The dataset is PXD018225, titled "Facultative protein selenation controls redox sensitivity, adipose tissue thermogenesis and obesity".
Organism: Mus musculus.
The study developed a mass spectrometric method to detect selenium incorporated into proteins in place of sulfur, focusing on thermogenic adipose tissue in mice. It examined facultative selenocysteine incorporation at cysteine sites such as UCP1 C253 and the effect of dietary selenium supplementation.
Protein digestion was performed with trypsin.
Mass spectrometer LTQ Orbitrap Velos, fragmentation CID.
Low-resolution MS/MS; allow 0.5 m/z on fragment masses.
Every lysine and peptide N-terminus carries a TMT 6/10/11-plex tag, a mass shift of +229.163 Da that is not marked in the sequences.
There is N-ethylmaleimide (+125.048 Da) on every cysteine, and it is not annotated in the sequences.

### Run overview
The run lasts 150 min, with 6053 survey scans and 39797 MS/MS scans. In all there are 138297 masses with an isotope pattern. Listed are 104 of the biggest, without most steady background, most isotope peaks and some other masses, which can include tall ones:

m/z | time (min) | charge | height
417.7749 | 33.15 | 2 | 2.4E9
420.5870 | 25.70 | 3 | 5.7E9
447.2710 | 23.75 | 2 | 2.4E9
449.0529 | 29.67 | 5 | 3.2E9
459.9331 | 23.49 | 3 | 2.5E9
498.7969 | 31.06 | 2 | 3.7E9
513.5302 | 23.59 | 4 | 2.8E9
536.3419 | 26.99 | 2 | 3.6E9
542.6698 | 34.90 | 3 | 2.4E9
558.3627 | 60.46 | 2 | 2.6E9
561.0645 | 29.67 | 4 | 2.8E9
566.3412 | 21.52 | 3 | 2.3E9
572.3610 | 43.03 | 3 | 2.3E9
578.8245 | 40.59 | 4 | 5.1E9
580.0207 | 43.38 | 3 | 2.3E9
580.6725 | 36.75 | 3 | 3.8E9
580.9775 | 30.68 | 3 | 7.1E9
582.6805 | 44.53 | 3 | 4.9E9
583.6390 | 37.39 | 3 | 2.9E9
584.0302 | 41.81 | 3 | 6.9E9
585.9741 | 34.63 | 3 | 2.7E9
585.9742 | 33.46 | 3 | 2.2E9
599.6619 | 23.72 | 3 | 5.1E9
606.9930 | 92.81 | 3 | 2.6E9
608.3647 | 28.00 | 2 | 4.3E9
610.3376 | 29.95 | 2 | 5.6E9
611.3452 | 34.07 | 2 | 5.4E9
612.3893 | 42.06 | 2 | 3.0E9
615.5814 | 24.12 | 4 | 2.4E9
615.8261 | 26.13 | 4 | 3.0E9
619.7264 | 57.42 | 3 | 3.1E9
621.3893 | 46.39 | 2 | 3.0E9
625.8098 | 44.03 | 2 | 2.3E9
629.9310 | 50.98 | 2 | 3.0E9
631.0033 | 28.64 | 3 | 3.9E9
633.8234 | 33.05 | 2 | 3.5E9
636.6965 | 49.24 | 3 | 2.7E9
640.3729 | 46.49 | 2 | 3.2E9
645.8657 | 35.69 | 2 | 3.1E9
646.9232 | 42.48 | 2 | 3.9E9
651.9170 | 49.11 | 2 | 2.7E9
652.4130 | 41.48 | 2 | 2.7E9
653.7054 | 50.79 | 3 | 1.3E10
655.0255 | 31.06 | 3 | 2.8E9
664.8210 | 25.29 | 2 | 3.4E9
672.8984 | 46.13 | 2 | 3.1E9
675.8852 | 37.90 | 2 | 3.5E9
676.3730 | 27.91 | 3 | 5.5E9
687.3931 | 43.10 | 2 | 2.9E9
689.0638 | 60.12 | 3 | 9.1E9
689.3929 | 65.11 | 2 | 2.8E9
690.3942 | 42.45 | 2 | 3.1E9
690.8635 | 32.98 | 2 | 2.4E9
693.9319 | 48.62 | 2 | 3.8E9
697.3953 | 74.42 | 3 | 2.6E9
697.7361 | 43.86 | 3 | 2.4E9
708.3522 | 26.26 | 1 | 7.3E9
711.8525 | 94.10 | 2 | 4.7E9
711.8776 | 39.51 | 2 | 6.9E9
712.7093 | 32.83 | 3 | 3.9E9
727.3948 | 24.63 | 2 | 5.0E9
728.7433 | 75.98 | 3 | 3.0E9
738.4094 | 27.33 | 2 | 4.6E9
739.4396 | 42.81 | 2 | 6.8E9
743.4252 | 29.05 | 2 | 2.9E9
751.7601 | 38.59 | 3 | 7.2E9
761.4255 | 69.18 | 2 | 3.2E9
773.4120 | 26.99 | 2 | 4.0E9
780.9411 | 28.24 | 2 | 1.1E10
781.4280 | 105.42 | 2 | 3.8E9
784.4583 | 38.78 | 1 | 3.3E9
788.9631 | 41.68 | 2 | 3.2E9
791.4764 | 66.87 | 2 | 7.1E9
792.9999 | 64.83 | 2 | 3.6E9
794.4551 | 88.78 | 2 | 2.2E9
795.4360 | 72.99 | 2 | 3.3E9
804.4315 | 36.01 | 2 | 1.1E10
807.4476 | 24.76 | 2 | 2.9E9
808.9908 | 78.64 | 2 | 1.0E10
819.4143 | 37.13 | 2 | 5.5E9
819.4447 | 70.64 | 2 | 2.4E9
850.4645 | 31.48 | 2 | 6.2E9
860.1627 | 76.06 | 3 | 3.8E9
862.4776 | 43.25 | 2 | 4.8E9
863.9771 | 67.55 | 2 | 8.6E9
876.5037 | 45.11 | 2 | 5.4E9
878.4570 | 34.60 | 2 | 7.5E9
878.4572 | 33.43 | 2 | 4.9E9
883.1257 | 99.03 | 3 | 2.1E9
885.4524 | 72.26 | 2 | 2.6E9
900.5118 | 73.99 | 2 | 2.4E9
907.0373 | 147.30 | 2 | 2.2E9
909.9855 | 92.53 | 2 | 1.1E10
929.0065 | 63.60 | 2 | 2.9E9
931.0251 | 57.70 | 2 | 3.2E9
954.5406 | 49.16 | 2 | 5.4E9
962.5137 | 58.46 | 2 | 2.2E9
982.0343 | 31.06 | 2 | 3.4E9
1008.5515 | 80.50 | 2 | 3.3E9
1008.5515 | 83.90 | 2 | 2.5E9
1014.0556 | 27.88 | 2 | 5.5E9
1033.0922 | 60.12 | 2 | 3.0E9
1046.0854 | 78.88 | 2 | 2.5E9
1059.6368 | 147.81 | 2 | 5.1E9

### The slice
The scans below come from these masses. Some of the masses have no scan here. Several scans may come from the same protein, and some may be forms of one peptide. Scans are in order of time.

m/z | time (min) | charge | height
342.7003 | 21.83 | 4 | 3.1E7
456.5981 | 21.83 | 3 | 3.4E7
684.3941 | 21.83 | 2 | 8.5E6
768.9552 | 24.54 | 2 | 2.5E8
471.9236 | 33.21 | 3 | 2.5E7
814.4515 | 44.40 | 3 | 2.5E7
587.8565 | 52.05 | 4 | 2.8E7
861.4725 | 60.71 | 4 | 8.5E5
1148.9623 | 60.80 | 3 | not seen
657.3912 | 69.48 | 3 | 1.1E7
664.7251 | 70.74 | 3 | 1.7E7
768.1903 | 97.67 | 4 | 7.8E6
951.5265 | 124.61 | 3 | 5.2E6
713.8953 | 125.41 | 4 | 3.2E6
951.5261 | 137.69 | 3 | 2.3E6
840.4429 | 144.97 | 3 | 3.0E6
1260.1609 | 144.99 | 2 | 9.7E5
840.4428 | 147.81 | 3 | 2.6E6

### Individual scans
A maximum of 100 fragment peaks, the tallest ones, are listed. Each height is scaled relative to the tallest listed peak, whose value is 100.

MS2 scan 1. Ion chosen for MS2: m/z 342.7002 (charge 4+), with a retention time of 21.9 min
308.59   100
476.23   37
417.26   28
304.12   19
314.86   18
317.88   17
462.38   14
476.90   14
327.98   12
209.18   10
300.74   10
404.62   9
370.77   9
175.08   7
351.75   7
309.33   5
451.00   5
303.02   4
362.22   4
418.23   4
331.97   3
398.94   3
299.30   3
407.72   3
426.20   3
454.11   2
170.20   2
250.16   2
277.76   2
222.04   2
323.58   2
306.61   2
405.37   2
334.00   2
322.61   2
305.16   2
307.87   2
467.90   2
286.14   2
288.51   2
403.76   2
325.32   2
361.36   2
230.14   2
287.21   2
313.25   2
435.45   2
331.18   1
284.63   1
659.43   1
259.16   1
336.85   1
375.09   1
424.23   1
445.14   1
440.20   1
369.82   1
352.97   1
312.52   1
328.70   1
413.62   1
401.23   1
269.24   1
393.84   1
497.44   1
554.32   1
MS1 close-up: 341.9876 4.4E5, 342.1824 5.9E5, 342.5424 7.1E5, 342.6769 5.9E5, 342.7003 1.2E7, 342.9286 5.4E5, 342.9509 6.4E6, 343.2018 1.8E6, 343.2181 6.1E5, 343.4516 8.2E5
Interpreted peaks: y1 = 175.08, y2 = 304.12, y3 = 417.26, y3(2+) = 209.18, y4(2+) = 277.76, y5(2+) = 370.77, b2(2+) = 250.16, b3(2+) = 314.86, b4(2+) = 407.72, b5(2+) = 476.23, b5(3+) = 317.88, y3+i = 418.23
Rank 1: LREWHLER, probability 99%
From: Small ribosomal subunit protein mS27 (Mrps27, Q8BK72)

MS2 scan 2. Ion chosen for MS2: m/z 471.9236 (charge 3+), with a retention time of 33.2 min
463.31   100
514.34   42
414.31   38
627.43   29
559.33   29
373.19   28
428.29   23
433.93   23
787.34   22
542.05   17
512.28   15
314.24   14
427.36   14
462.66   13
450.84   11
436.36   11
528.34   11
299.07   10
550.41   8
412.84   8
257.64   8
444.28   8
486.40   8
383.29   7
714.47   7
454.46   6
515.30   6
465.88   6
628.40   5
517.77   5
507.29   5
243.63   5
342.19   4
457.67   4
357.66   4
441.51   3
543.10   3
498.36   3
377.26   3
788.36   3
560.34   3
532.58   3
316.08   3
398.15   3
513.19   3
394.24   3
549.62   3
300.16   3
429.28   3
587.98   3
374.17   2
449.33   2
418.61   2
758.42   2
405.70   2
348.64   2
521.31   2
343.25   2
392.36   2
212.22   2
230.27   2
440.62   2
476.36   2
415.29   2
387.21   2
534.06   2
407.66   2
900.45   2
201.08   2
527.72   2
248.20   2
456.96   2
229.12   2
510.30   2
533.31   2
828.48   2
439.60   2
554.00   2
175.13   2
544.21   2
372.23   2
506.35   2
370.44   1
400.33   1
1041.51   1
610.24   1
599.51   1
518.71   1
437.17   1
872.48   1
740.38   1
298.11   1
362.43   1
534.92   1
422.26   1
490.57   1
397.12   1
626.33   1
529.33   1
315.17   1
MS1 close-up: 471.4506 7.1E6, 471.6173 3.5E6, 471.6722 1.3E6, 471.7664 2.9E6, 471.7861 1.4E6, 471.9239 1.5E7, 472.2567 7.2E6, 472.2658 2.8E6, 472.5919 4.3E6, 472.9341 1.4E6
Interpreted peaks: y3 = 373.19, y5 = 559.33, y6 = 787.34, y6(2+) = 394.24, y7(2+) = 450.84, b1 = 377.26, b2 = 514.34, b2(2+) = 257.64, b3 = 627.43, b3(2+) = 314.24, b4(2+) = 428.29, b6(2+) = 521.31, b5-H2O(2+) = 462.66, b6-H2O(2+) = 512.28, a2 = 486.40, y3+i = 374.17, b2+i = 515.30, y5+i = 560.34, b3+i = 628.40, y6+i = 788.36
Rank 1: FHLCSVPTR, probability 98%
From: AP-2 complex subunit alpha-2 (Ap2a2, P17427)

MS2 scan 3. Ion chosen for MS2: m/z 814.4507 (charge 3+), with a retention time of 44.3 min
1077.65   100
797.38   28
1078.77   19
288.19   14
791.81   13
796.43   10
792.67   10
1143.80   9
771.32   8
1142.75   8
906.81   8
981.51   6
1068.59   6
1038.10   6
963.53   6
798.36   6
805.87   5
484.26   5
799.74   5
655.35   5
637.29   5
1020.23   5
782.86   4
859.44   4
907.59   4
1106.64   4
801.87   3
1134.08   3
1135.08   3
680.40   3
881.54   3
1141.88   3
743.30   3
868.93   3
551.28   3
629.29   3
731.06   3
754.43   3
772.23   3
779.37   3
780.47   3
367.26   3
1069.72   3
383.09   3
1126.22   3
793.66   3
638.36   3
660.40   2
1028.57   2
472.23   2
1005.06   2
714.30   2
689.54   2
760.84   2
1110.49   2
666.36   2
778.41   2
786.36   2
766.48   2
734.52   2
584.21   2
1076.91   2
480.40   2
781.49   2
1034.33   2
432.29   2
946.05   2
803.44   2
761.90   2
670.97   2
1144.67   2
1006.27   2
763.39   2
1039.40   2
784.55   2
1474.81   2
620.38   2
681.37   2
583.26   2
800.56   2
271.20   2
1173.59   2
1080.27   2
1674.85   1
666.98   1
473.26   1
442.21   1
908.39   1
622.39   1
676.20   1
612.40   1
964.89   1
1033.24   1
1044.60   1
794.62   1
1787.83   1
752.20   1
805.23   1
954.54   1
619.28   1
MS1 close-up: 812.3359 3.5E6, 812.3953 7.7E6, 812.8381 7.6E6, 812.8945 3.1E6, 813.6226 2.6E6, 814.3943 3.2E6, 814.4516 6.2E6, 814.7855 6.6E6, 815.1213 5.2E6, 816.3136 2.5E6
Interpreted peaks: y2 = 288.19, y5 = 629.29, y7 = 859.44, y9(2+) = 666.36, y10(2+) = 731.06, y13(2+) = 881.54, y16(2+) = 1038.10, b1 = 367.26, b2 = 480.40, b3 = 551.28, b4 = 680.40, b8 = 1110.49, b9(2+) = 734.52, b10(2+) = 791.81, b14(2+) = 1020.23, b15(2+) = 1077.65, b16(2+) = 1134.08, b4+i = 681.37
Rank 1: HLAETAEEKDTELLDLR, probability 99%
From: Neuron navigator 1 (Nav1, Q8CH77)

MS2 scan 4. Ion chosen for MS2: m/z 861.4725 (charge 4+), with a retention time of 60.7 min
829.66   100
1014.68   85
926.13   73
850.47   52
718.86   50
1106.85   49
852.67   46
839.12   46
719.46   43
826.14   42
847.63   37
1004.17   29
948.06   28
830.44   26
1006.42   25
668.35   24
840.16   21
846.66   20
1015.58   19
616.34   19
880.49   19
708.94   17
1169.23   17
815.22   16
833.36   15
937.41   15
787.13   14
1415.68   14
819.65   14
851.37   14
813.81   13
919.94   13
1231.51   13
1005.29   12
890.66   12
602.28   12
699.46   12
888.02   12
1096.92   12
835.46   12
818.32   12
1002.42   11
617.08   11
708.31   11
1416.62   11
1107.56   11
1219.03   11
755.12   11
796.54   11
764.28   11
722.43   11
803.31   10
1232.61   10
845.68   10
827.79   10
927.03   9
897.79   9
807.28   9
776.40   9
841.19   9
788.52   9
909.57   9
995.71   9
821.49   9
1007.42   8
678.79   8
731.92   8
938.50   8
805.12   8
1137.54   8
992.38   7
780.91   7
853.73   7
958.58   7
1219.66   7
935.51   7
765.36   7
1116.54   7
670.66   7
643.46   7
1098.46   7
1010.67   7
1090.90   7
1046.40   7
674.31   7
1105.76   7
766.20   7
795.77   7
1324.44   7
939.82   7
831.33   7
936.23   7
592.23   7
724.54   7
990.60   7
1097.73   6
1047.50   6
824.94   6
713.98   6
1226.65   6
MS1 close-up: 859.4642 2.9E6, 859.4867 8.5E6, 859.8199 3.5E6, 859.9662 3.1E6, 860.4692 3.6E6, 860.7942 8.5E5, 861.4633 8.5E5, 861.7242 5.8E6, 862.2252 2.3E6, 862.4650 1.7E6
Interpreted peaks: y5 = 668.35, y7 = 909.57, y8 = 1006.42, y10 = 1231.51, y12 = 1415.68, y18(2+) = 1004.17, y22(2+) = 1324.44, b4 = 602.28, b5 = 699.46, b6 = 796.54, b10(2+) = 718.86, b16(2+) = 1014.68, b18(2+) = 1106.85, y9-H2O = 1116.54, y8+i = 1007.42, y10+i = 1232.61, y12+i = 1416.62
Rank 1: DVSAPPPVSKPPAPTQPSPQPQIPCPAR, probability 99%
From: Pyruvate dehydrogenase protein X component, mitochondrial (Pdhx, Q8BKZ9)

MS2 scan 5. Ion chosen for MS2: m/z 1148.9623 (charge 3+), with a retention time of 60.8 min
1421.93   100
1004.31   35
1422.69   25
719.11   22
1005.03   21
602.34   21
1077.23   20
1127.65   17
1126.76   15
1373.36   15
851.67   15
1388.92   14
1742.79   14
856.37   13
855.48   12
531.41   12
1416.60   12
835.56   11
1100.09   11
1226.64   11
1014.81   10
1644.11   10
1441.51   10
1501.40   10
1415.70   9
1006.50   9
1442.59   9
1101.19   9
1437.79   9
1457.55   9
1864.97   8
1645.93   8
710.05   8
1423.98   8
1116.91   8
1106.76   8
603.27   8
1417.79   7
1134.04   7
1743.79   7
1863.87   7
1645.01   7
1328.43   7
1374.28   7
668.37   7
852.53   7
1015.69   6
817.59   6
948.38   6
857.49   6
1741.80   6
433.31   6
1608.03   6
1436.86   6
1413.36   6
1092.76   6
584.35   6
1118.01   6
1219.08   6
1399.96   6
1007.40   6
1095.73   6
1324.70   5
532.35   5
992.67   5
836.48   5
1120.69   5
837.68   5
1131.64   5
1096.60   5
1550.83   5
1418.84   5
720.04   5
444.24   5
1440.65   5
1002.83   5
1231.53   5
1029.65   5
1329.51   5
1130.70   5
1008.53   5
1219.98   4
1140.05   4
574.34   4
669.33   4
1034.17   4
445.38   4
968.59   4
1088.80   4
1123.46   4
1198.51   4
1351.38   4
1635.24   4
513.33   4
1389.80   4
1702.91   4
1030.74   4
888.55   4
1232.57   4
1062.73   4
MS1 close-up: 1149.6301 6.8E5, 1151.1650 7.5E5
Interpreted peaks: y5 = 668.37, y12 = 1416.60, y14 = 1645.93, y15 = 1742.79, y18(2+) = 1004.31, y20(2+) = 1226.64, y22(2+) = 1324.70, y23(2+) = 1373.36, y24(2+) = 1421.93, y25(2+) = 1457.55, b2 = 444.24, b3 = 531.41, b4 = 602.34, b8 = 992.67, b10 = 1436.86, b10(2+) = 719.11, b13(2+) = 851.67, b16(2+) = 1014.81, b18(2+) = 1106.76, b23(2+) = 1388.92, b24(2+) = 1437.79, b3-H2O = 513.33, b4-H2O = 584.35, b3+i = 532.35, b4+i = 603.27, y12+i = 1417.79, y15+i = 1743.79
Rank 1: DVSAPPPVSKPPAPTQPSPQPQ[Deamidated]IPCPAR at M+1, probability 40%; or DVSAPPPVSKPPAPTQPSPQ[Deamidated]PQIPCPAR at M+1, probability 30%; or DVSAPPPVSKPPAPTQ[Deamidated]PSPQPQIPCPAR at M+1, probability 15%
From: Pyruvate dehydrogenase protein X component, mitochondrial (Pdhx, Q8BKZ9)

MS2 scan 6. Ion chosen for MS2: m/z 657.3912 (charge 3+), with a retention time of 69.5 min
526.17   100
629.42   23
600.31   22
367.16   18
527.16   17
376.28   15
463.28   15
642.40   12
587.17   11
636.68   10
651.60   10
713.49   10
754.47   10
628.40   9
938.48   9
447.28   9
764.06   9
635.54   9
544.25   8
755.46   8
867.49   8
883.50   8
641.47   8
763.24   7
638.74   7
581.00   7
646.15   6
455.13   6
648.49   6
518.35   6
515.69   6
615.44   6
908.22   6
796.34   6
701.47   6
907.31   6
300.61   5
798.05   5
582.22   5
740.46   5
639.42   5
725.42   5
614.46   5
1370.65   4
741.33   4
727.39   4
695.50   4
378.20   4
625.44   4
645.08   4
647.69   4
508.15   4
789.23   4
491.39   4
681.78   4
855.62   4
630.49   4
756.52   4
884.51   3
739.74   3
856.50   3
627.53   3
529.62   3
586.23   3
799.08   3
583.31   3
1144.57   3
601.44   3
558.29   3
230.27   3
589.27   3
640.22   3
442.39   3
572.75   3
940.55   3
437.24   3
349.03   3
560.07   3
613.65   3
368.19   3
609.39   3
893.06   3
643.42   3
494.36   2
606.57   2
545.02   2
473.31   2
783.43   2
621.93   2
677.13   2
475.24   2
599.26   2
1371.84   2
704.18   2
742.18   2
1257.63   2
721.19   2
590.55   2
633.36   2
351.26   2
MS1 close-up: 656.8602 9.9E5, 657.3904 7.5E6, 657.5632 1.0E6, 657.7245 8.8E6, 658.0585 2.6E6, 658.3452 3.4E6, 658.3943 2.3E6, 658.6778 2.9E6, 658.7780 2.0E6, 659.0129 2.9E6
Interpreted peaks: y1 = 376.28, y2 = 463.28, y3 = 600.31, y4 = 713.49, y6 = 940.55, y7(2+) = 544.25, b4 = 642.40, b6 = 883.50, b8 = 1144.57, b9 = 1257.63, b9(2+) = 629.42, b11(2+) = 754.47, b12(2+) = 798.05, precursor-H2O(3+) = 651.60, y3+i = 601.44, b4+i = 643.42, b6+i = 884.51
Rank 1: S[Formyl]SPLIQFNLLHSK, probability 45%; or SS[Formyl]PLIQFNLLHSK, probability 45%
Localization is not certain.
From: AP-2 complex subunit alpha-2 (Ap2a2, P17427)

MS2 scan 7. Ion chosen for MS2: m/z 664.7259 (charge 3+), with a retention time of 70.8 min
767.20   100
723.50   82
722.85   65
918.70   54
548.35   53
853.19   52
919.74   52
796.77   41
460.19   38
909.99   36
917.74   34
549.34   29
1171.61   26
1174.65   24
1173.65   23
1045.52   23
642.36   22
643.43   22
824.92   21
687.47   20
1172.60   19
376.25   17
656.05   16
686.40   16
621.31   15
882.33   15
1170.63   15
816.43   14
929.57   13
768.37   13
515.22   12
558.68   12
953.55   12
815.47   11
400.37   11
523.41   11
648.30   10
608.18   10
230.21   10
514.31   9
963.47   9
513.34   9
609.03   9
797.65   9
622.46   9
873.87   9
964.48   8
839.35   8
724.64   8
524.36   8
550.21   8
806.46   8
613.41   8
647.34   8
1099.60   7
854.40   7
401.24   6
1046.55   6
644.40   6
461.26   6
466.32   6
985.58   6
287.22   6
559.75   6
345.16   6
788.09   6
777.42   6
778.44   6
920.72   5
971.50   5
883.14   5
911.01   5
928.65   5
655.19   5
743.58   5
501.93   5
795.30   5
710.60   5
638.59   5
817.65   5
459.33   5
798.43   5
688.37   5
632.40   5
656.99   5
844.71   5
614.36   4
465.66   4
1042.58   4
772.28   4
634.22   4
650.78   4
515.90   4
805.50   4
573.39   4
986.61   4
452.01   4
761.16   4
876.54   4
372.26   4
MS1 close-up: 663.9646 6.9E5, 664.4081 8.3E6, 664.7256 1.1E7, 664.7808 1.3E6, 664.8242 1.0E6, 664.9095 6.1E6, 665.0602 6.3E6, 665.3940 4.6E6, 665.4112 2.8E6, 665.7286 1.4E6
Interpreted peaks: y4 = 548.35, y6 = 777.42, y7 = 876.54, y8 = 963.47, y10(2+) = 710.60, y11(2+) = 767.20, y12(2+) = 824.92, b1 = 345.16, b2 = 460.19, b3 = 573.39, b9(2+) = 722.85, b10(2+) = 796.77, b11(2+) = 853.19, b12(2+) = 909.99, b2+i = 461.26
Rank 1: DDIKVSVNDFIIR, probability 99%
From: Pyruvate dehydrogenase protein X component, mitochondrial (Pdhx, Q8BKZ9)

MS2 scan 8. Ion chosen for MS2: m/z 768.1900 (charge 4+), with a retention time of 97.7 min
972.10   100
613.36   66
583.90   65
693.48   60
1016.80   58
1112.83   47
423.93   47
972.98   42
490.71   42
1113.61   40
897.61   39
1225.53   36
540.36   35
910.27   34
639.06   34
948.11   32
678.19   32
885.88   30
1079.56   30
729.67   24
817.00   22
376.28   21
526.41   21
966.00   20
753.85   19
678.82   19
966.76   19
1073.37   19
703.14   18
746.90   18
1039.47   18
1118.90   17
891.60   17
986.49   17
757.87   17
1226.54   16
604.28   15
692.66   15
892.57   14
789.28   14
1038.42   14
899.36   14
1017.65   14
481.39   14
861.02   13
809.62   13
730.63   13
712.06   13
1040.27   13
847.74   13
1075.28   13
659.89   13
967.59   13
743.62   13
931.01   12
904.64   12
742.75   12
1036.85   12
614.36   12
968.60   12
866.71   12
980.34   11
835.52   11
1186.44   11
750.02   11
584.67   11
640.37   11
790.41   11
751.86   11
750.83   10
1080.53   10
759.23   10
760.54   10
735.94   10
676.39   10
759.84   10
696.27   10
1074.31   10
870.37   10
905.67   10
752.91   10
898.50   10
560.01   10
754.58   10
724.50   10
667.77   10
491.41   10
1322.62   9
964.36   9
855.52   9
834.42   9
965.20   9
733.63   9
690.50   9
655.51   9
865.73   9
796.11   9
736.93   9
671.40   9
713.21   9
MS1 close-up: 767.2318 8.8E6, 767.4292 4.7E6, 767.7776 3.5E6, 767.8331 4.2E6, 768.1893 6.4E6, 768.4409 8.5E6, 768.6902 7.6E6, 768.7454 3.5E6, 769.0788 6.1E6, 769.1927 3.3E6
Interpreted peaks: y1 = 376.28, y2 = 733.63, y3(2+) = 423.93, y6(2+) = 639.06, y11(2+) = 1016.80, y11(3+) = 678.19, y13(2+) = 1118.90, y17(3+) = 910.27, b3 = 604.28, b5 = 834.42, b6 = 891.60, b7 = 1038.42, b12(2+) = 897.61, b15(2+) = 1112.83
Rank 1: IFNVMGFPADKDWEDIKK, probability 98%
From: Cyclin-dependent kinase 8 (Cdk8, Q8R3L8)

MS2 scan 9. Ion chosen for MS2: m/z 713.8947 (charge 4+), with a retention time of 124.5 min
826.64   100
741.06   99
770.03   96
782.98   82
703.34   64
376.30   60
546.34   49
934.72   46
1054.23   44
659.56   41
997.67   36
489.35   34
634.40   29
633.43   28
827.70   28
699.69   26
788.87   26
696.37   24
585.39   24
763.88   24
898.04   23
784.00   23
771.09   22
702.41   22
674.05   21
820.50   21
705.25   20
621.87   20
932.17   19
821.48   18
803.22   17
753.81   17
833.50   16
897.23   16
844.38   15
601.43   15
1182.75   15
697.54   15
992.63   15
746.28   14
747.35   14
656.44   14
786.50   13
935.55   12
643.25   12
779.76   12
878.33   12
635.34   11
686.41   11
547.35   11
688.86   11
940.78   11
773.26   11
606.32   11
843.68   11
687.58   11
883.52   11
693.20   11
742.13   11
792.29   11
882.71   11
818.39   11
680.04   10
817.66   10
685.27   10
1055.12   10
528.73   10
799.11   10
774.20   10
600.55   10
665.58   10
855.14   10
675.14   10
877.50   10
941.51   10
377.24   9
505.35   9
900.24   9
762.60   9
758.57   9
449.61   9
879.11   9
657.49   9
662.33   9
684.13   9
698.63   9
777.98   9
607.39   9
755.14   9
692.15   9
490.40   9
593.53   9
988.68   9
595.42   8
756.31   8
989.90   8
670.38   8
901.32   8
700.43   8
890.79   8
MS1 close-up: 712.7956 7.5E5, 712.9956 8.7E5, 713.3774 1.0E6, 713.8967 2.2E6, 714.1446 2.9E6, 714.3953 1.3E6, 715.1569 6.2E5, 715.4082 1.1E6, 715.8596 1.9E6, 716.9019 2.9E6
Interpreted peaks: y1 = 376.30, y2 = 489.35, y3 = 546.34, y4 = 633.43, b11(2+) = 833.50, b15(2+) = 997.67, b16(2+) = 1054.23, b19(2+) = 1182.75, y1+i = 377.24, y2+i = 490.40, y3+i = 547.35
Rank 1: TELTWEEERDFGASLLLSGLK, probability 99%
From: Small ribosomal subunit protein mS27 (Mrps27, Q8BK72)

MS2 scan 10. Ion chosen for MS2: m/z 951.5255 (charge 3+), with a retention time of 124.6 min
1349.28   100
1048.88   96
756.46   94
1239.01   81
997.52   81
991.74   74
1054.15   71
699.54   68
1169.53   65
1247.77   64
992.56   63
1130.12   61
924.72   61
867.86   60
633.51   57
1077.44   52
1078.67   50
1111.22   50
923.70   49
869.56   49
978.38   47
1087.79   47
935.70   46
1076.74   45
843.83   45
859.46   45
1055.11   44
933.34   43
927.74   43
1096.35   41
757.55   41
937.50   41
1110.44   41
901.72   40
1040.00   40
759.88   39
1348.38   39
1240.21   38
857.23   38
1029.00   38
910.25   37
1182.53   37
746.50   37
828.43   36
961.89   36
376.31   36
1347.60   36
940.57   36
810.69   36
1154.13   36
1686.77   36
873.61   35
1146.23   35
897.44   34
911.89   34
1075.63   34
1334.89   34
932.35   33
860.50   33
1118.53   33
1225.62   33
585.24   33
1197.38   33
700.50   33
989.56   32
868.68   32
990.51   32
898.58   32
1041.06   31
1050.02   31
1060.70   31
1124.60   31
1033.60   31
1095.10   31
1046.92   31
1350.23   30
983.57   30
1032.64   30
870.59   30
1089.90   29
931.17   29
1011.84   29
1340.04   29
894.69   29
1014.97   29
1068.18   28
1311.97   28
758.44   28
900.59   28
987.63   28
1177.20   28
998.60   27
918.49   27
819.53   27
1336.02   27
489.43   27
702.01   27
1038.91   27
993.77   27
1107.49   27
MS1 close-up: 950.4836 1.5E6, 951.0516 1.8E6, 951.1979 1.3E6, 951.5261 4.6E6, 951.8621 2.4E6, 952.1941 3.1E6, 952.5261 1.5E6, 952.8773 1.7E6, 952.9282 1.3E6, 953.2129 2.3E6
The same neutral mass as scan 9, in a different charge state and at about the same time. Recurring here: that scan's b16(2+), b19(2+), y1, y2 and y4.
Interpreted peaks: y1 = 376.31, y2 = 489.43, y4 = 633.51, y5 = 746.50, y6 = 859.46, y11 = 1334.89, y14(2+) = 867.86, y17(2+) = 1089.90, y19(2+) = 1197.38, b6 = 989.56, b7 = 1118.53, b10(2+) = 759.88, b13(2+) = 897.44, b16(2+) = 1054.15, b17(2+) = 1110.44, b18(2+) = 1154.13, b19(2+) = 1182.53, b20(2+) = 1239.01, b15(2+) or y16(2+) = 997.52, y11+i = 1336.02
Rank 1: TELTWEEERDFGASLLLSGLK, probability 99%
From: Small ribosomal subunit protein mS27 (Mrps27, Q8BK72)

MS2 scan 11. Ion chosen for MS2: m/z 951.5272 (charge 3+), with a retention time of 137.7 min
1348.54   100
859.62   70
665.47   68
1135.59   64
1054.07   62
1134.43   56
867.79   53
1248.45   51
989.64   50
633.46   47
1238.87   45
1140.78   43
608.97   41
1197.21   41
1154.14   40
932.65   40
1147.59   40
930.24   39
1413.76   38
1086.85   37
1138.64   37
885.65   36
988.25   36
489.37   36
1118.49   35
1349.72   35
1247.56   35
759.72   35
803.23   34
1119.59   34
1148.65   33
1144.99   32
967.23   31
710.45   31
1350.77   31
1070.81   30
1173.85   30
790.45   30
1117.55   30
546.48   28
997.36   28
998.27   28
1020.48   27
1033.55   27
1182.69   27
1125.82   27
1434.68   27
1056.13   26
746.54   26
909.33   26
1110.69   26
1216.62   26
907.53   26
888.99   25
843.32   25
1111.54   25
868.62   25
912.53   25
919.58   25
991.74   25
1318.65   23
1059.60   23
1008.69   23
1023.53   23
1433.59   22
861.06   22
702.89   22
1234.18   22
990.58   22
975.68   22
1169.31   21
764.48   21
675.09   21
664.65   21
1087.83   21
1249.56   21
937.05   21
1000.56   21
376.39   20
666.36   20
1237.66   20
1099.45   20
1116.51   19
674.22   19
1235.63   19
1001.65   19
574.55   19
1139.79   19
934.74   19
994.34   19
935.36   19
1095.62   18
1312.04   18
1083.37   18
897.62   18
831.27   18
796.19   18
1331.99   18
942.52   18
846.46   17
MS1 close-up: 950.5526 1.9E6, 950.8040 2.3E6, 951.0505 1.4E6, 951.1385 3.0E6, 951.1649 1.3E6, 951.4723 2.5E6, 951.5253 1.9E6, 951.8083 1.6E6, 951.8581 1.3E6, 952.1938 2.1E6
Same precursor as scan 10, but 13 min later. The peaks in common include that scan's b18(2+), b19(2+), y1, y2, y4, y5, y6 and y19(2+).
Interpreted peaks: y1 = 376.39, y2 = 489.37, y3 = 546.48, y4 = 633.46, y5 = 746.54, y6 = 859.62, y8 = 1059.60, y15(2+) = 932.65, y18(2+) = 1140.78, y19(2+) = 1197.21, b6 = 989.64, b7 = 1118.49, b8 = 1247.56, b10(2+) = 759.72, b13(2+) = 897.62, b16(2+) = 1054.07, b17(2+) = 1110.69, b18(2+) = 1154.14, b19(2+) = 1182.69, y16(2+) or b15(2+) = 997.36, b6+i = 990.58
Rank 1: TELTWEEERDFGASLLLSGLK, probability 99%
From: Small ribosomal subunit protein mS27 (Mrps27, Q8BK72)

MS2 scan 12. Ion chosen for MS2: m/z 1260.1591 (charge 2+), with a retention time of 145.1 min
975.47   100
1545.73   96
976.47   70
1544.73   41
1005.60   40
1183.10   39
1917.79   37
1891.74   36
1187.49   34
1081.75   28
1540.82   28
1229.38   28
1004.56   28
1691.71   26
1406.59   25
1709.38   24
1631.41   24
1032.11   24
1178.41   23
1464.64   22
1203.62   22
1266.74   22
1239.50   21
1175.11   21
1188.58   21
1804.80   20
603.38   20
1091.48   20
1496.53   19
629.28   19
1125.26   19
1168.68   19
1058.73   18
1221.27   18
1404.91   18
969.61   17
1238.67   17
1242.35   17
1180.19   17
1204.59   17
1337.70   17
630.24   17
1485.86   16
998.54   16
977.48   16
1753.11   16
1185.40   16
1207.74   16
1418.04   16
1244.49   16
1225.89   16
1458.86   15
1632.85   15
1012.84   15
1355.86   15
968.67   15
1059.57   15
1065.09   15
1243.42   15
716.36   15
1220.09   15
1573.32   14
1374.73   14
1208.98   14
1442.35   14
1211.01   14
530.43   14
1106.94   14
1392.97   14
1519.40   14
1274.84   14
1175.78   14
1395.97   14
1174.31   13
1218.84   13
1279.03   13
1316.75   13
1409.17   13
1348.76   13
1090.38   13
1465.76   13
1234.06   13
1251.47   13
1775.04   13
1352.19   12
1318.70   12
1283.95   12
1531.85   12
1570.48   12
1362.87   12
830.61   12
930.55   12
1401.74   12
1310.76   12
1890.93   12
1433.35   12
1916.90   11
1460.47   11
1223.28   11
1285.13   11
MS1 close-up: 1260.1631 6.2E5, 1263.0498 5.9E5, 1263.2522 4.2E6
Interpreted peaks: y5 = 603.38, y9 = 975.47, y10 = 1090.38, y11 = 1203.62, y17 = 1890.93, b3 = 530.43, b4 = 629.28, b5 = 716.36, b7 = 930.55, b8 = 1058.73, b9 = 1187.49, b10 = 1316.75, b12 = 1544.73, b16 = 1916.90, y9+i = 976.47, b8+i = 1059.57, b9+i = 1188.58, y11+i = 1204.59
Rank 1: SVNVSLTQEELDSGLDELSVR, probability 90%
From: PALM2-AKAP2 fusion protein (Pakap, O54931)

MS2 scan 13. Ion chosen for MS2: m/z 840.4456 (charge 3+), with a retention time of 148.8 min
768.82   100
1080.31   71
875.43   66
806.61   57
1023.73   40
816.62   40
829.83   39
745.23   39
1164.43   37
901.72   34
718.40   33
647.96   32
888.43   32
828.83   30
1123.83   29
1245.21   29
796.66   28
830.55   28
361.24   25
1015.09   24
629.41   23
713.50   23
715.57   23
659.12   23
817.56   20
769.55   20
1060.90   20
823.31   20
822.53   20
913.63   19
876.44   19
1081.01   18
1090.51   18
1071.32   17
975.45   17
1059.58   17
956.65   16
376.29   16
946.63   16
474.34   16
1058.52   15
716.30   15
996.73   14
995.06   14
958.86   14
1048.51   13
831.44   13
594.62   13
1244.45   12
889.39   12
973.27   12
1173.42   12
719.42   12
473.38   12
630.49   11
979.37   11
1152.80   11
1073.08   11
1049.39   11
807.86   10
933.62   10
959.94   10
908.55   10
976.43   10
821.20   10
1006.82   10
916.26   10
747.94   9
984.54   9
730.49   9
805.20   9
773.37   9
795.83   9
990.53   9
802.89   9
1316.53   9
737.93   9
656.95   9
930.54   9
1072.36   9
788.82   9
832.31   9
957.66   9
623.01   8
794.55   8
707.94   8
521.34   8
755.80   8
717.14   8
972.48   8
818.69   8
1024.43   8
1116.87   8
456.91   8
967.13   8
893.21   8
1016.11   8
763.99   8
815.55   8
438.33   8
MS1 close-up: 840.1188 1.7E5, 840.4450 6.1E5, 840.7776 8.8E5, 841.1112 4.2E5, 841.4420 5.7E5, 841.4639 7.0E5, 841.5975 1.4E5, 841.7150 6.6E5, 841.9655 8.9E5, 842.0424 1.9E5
Same neutral mass as scan 12, in a different charge state, but 4 min later. The peaks in common include that scan's b4, b7, y9 and y10.
Interpreted peaks: y3 = 361.24, y4 = 474.34, y6 = 718.40, y7 = 831.44, y8 = 888.43, y9 = 975.45, y10 = 1090.51, b4 = 629.41, b7 = 930.54, b10(2+) = 659.12, b11(2+) = 715.57, b13(2+) = 816.62, b15(2+) = 901.72, b17(2+) = 1023.73, b18(2+) = 1080.31, b19(2+) = 1123.83, b20(2+) = 1173.42, b12-H2O(2+) = 763.99, b4+i = 630.49, y6+i = 719.42, y7+i = 832.31, y8+i = 889.39, y9+i = 976.43
Rank 1: SVNVSLTQEELDSGLDELSVR, probability 99%
From: PALM2-AKAP2 fusion protein (Pakap, O54931)

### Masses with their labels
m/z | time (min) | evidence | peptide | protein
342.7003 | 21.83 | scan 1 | LREWHLER | Mrps27
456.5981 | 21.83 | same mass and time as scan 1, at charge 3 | LREWHLER | Mrps27
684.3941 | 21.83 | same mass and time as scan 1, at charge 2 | LREWHLER | Mrps27
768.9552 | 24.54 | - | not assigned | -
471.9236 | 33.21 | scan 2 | FHLCSVPTR | Ap2a2
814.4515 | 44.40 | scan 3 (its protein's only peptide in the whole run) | HLAETAEEKDTELLDLR | Nav1 (rests on one peptide)
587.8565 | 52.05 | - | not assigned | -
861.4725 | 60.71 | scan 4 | DVSAPPPVSKPPAPTQPSPQPQIPCPAR | Pdhx
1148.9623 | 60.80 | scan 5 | DVSAPPPVSKPPAPTQPSPQPQ[Deamidated]IPCPAR at M+1 (uncertain) | Pdhx
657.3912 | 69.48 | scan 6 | S[Formyl]SPLIQFNLLHSK (site uncertain) | Ap2a2
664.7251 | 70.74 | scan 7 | DDIKVSVNDFIIR | Pdhx
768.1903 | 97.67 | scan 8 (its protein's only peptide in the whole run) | IFNVMGFPADKDWEDIKK | Cdk8 (rests on one peptide)
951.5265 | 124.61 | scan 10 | TELTWEEERDFGASLLLSGLK | Mrps27
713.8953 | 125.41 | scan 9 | TELTWEEERDFGASLLLSGLK | Mrps27
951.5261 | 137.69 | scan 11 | TELTWEEERDFGASLLLSGLK | Mrps27
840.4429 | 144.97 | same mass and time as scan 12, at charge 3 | SVNVSLTQEELDSGLDELSVR | Pakap
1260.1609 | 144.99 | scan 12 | SVNVSLTQEELDSGLDELSVR | Pakap
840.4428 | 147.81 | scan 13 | SVNVSLTQEELDSGLDELSVR | Pakap

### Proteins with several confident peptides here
- Scans 1, 9, 10 and 11: 2 peptides of Small ribosomal subunit protein mS27 (Mrps27, Q8BK72). These scans cover residues 194-214 and 380-387 of its 415 residues.
- Scans 2 and 6: 2 peptides of AP-2 complex subunit alpha-2 (Ap2a2, P17427). These scans cover residues 516-537 of its 938 residues.
- Scans 4, 5 and 7: 2 peptides of Pyruvate dehydrogenase protein X component, mitochondrial (Pdhx, Q8BKZ9). These scans cover residues 146-173 and 322-334 of its 501 residues.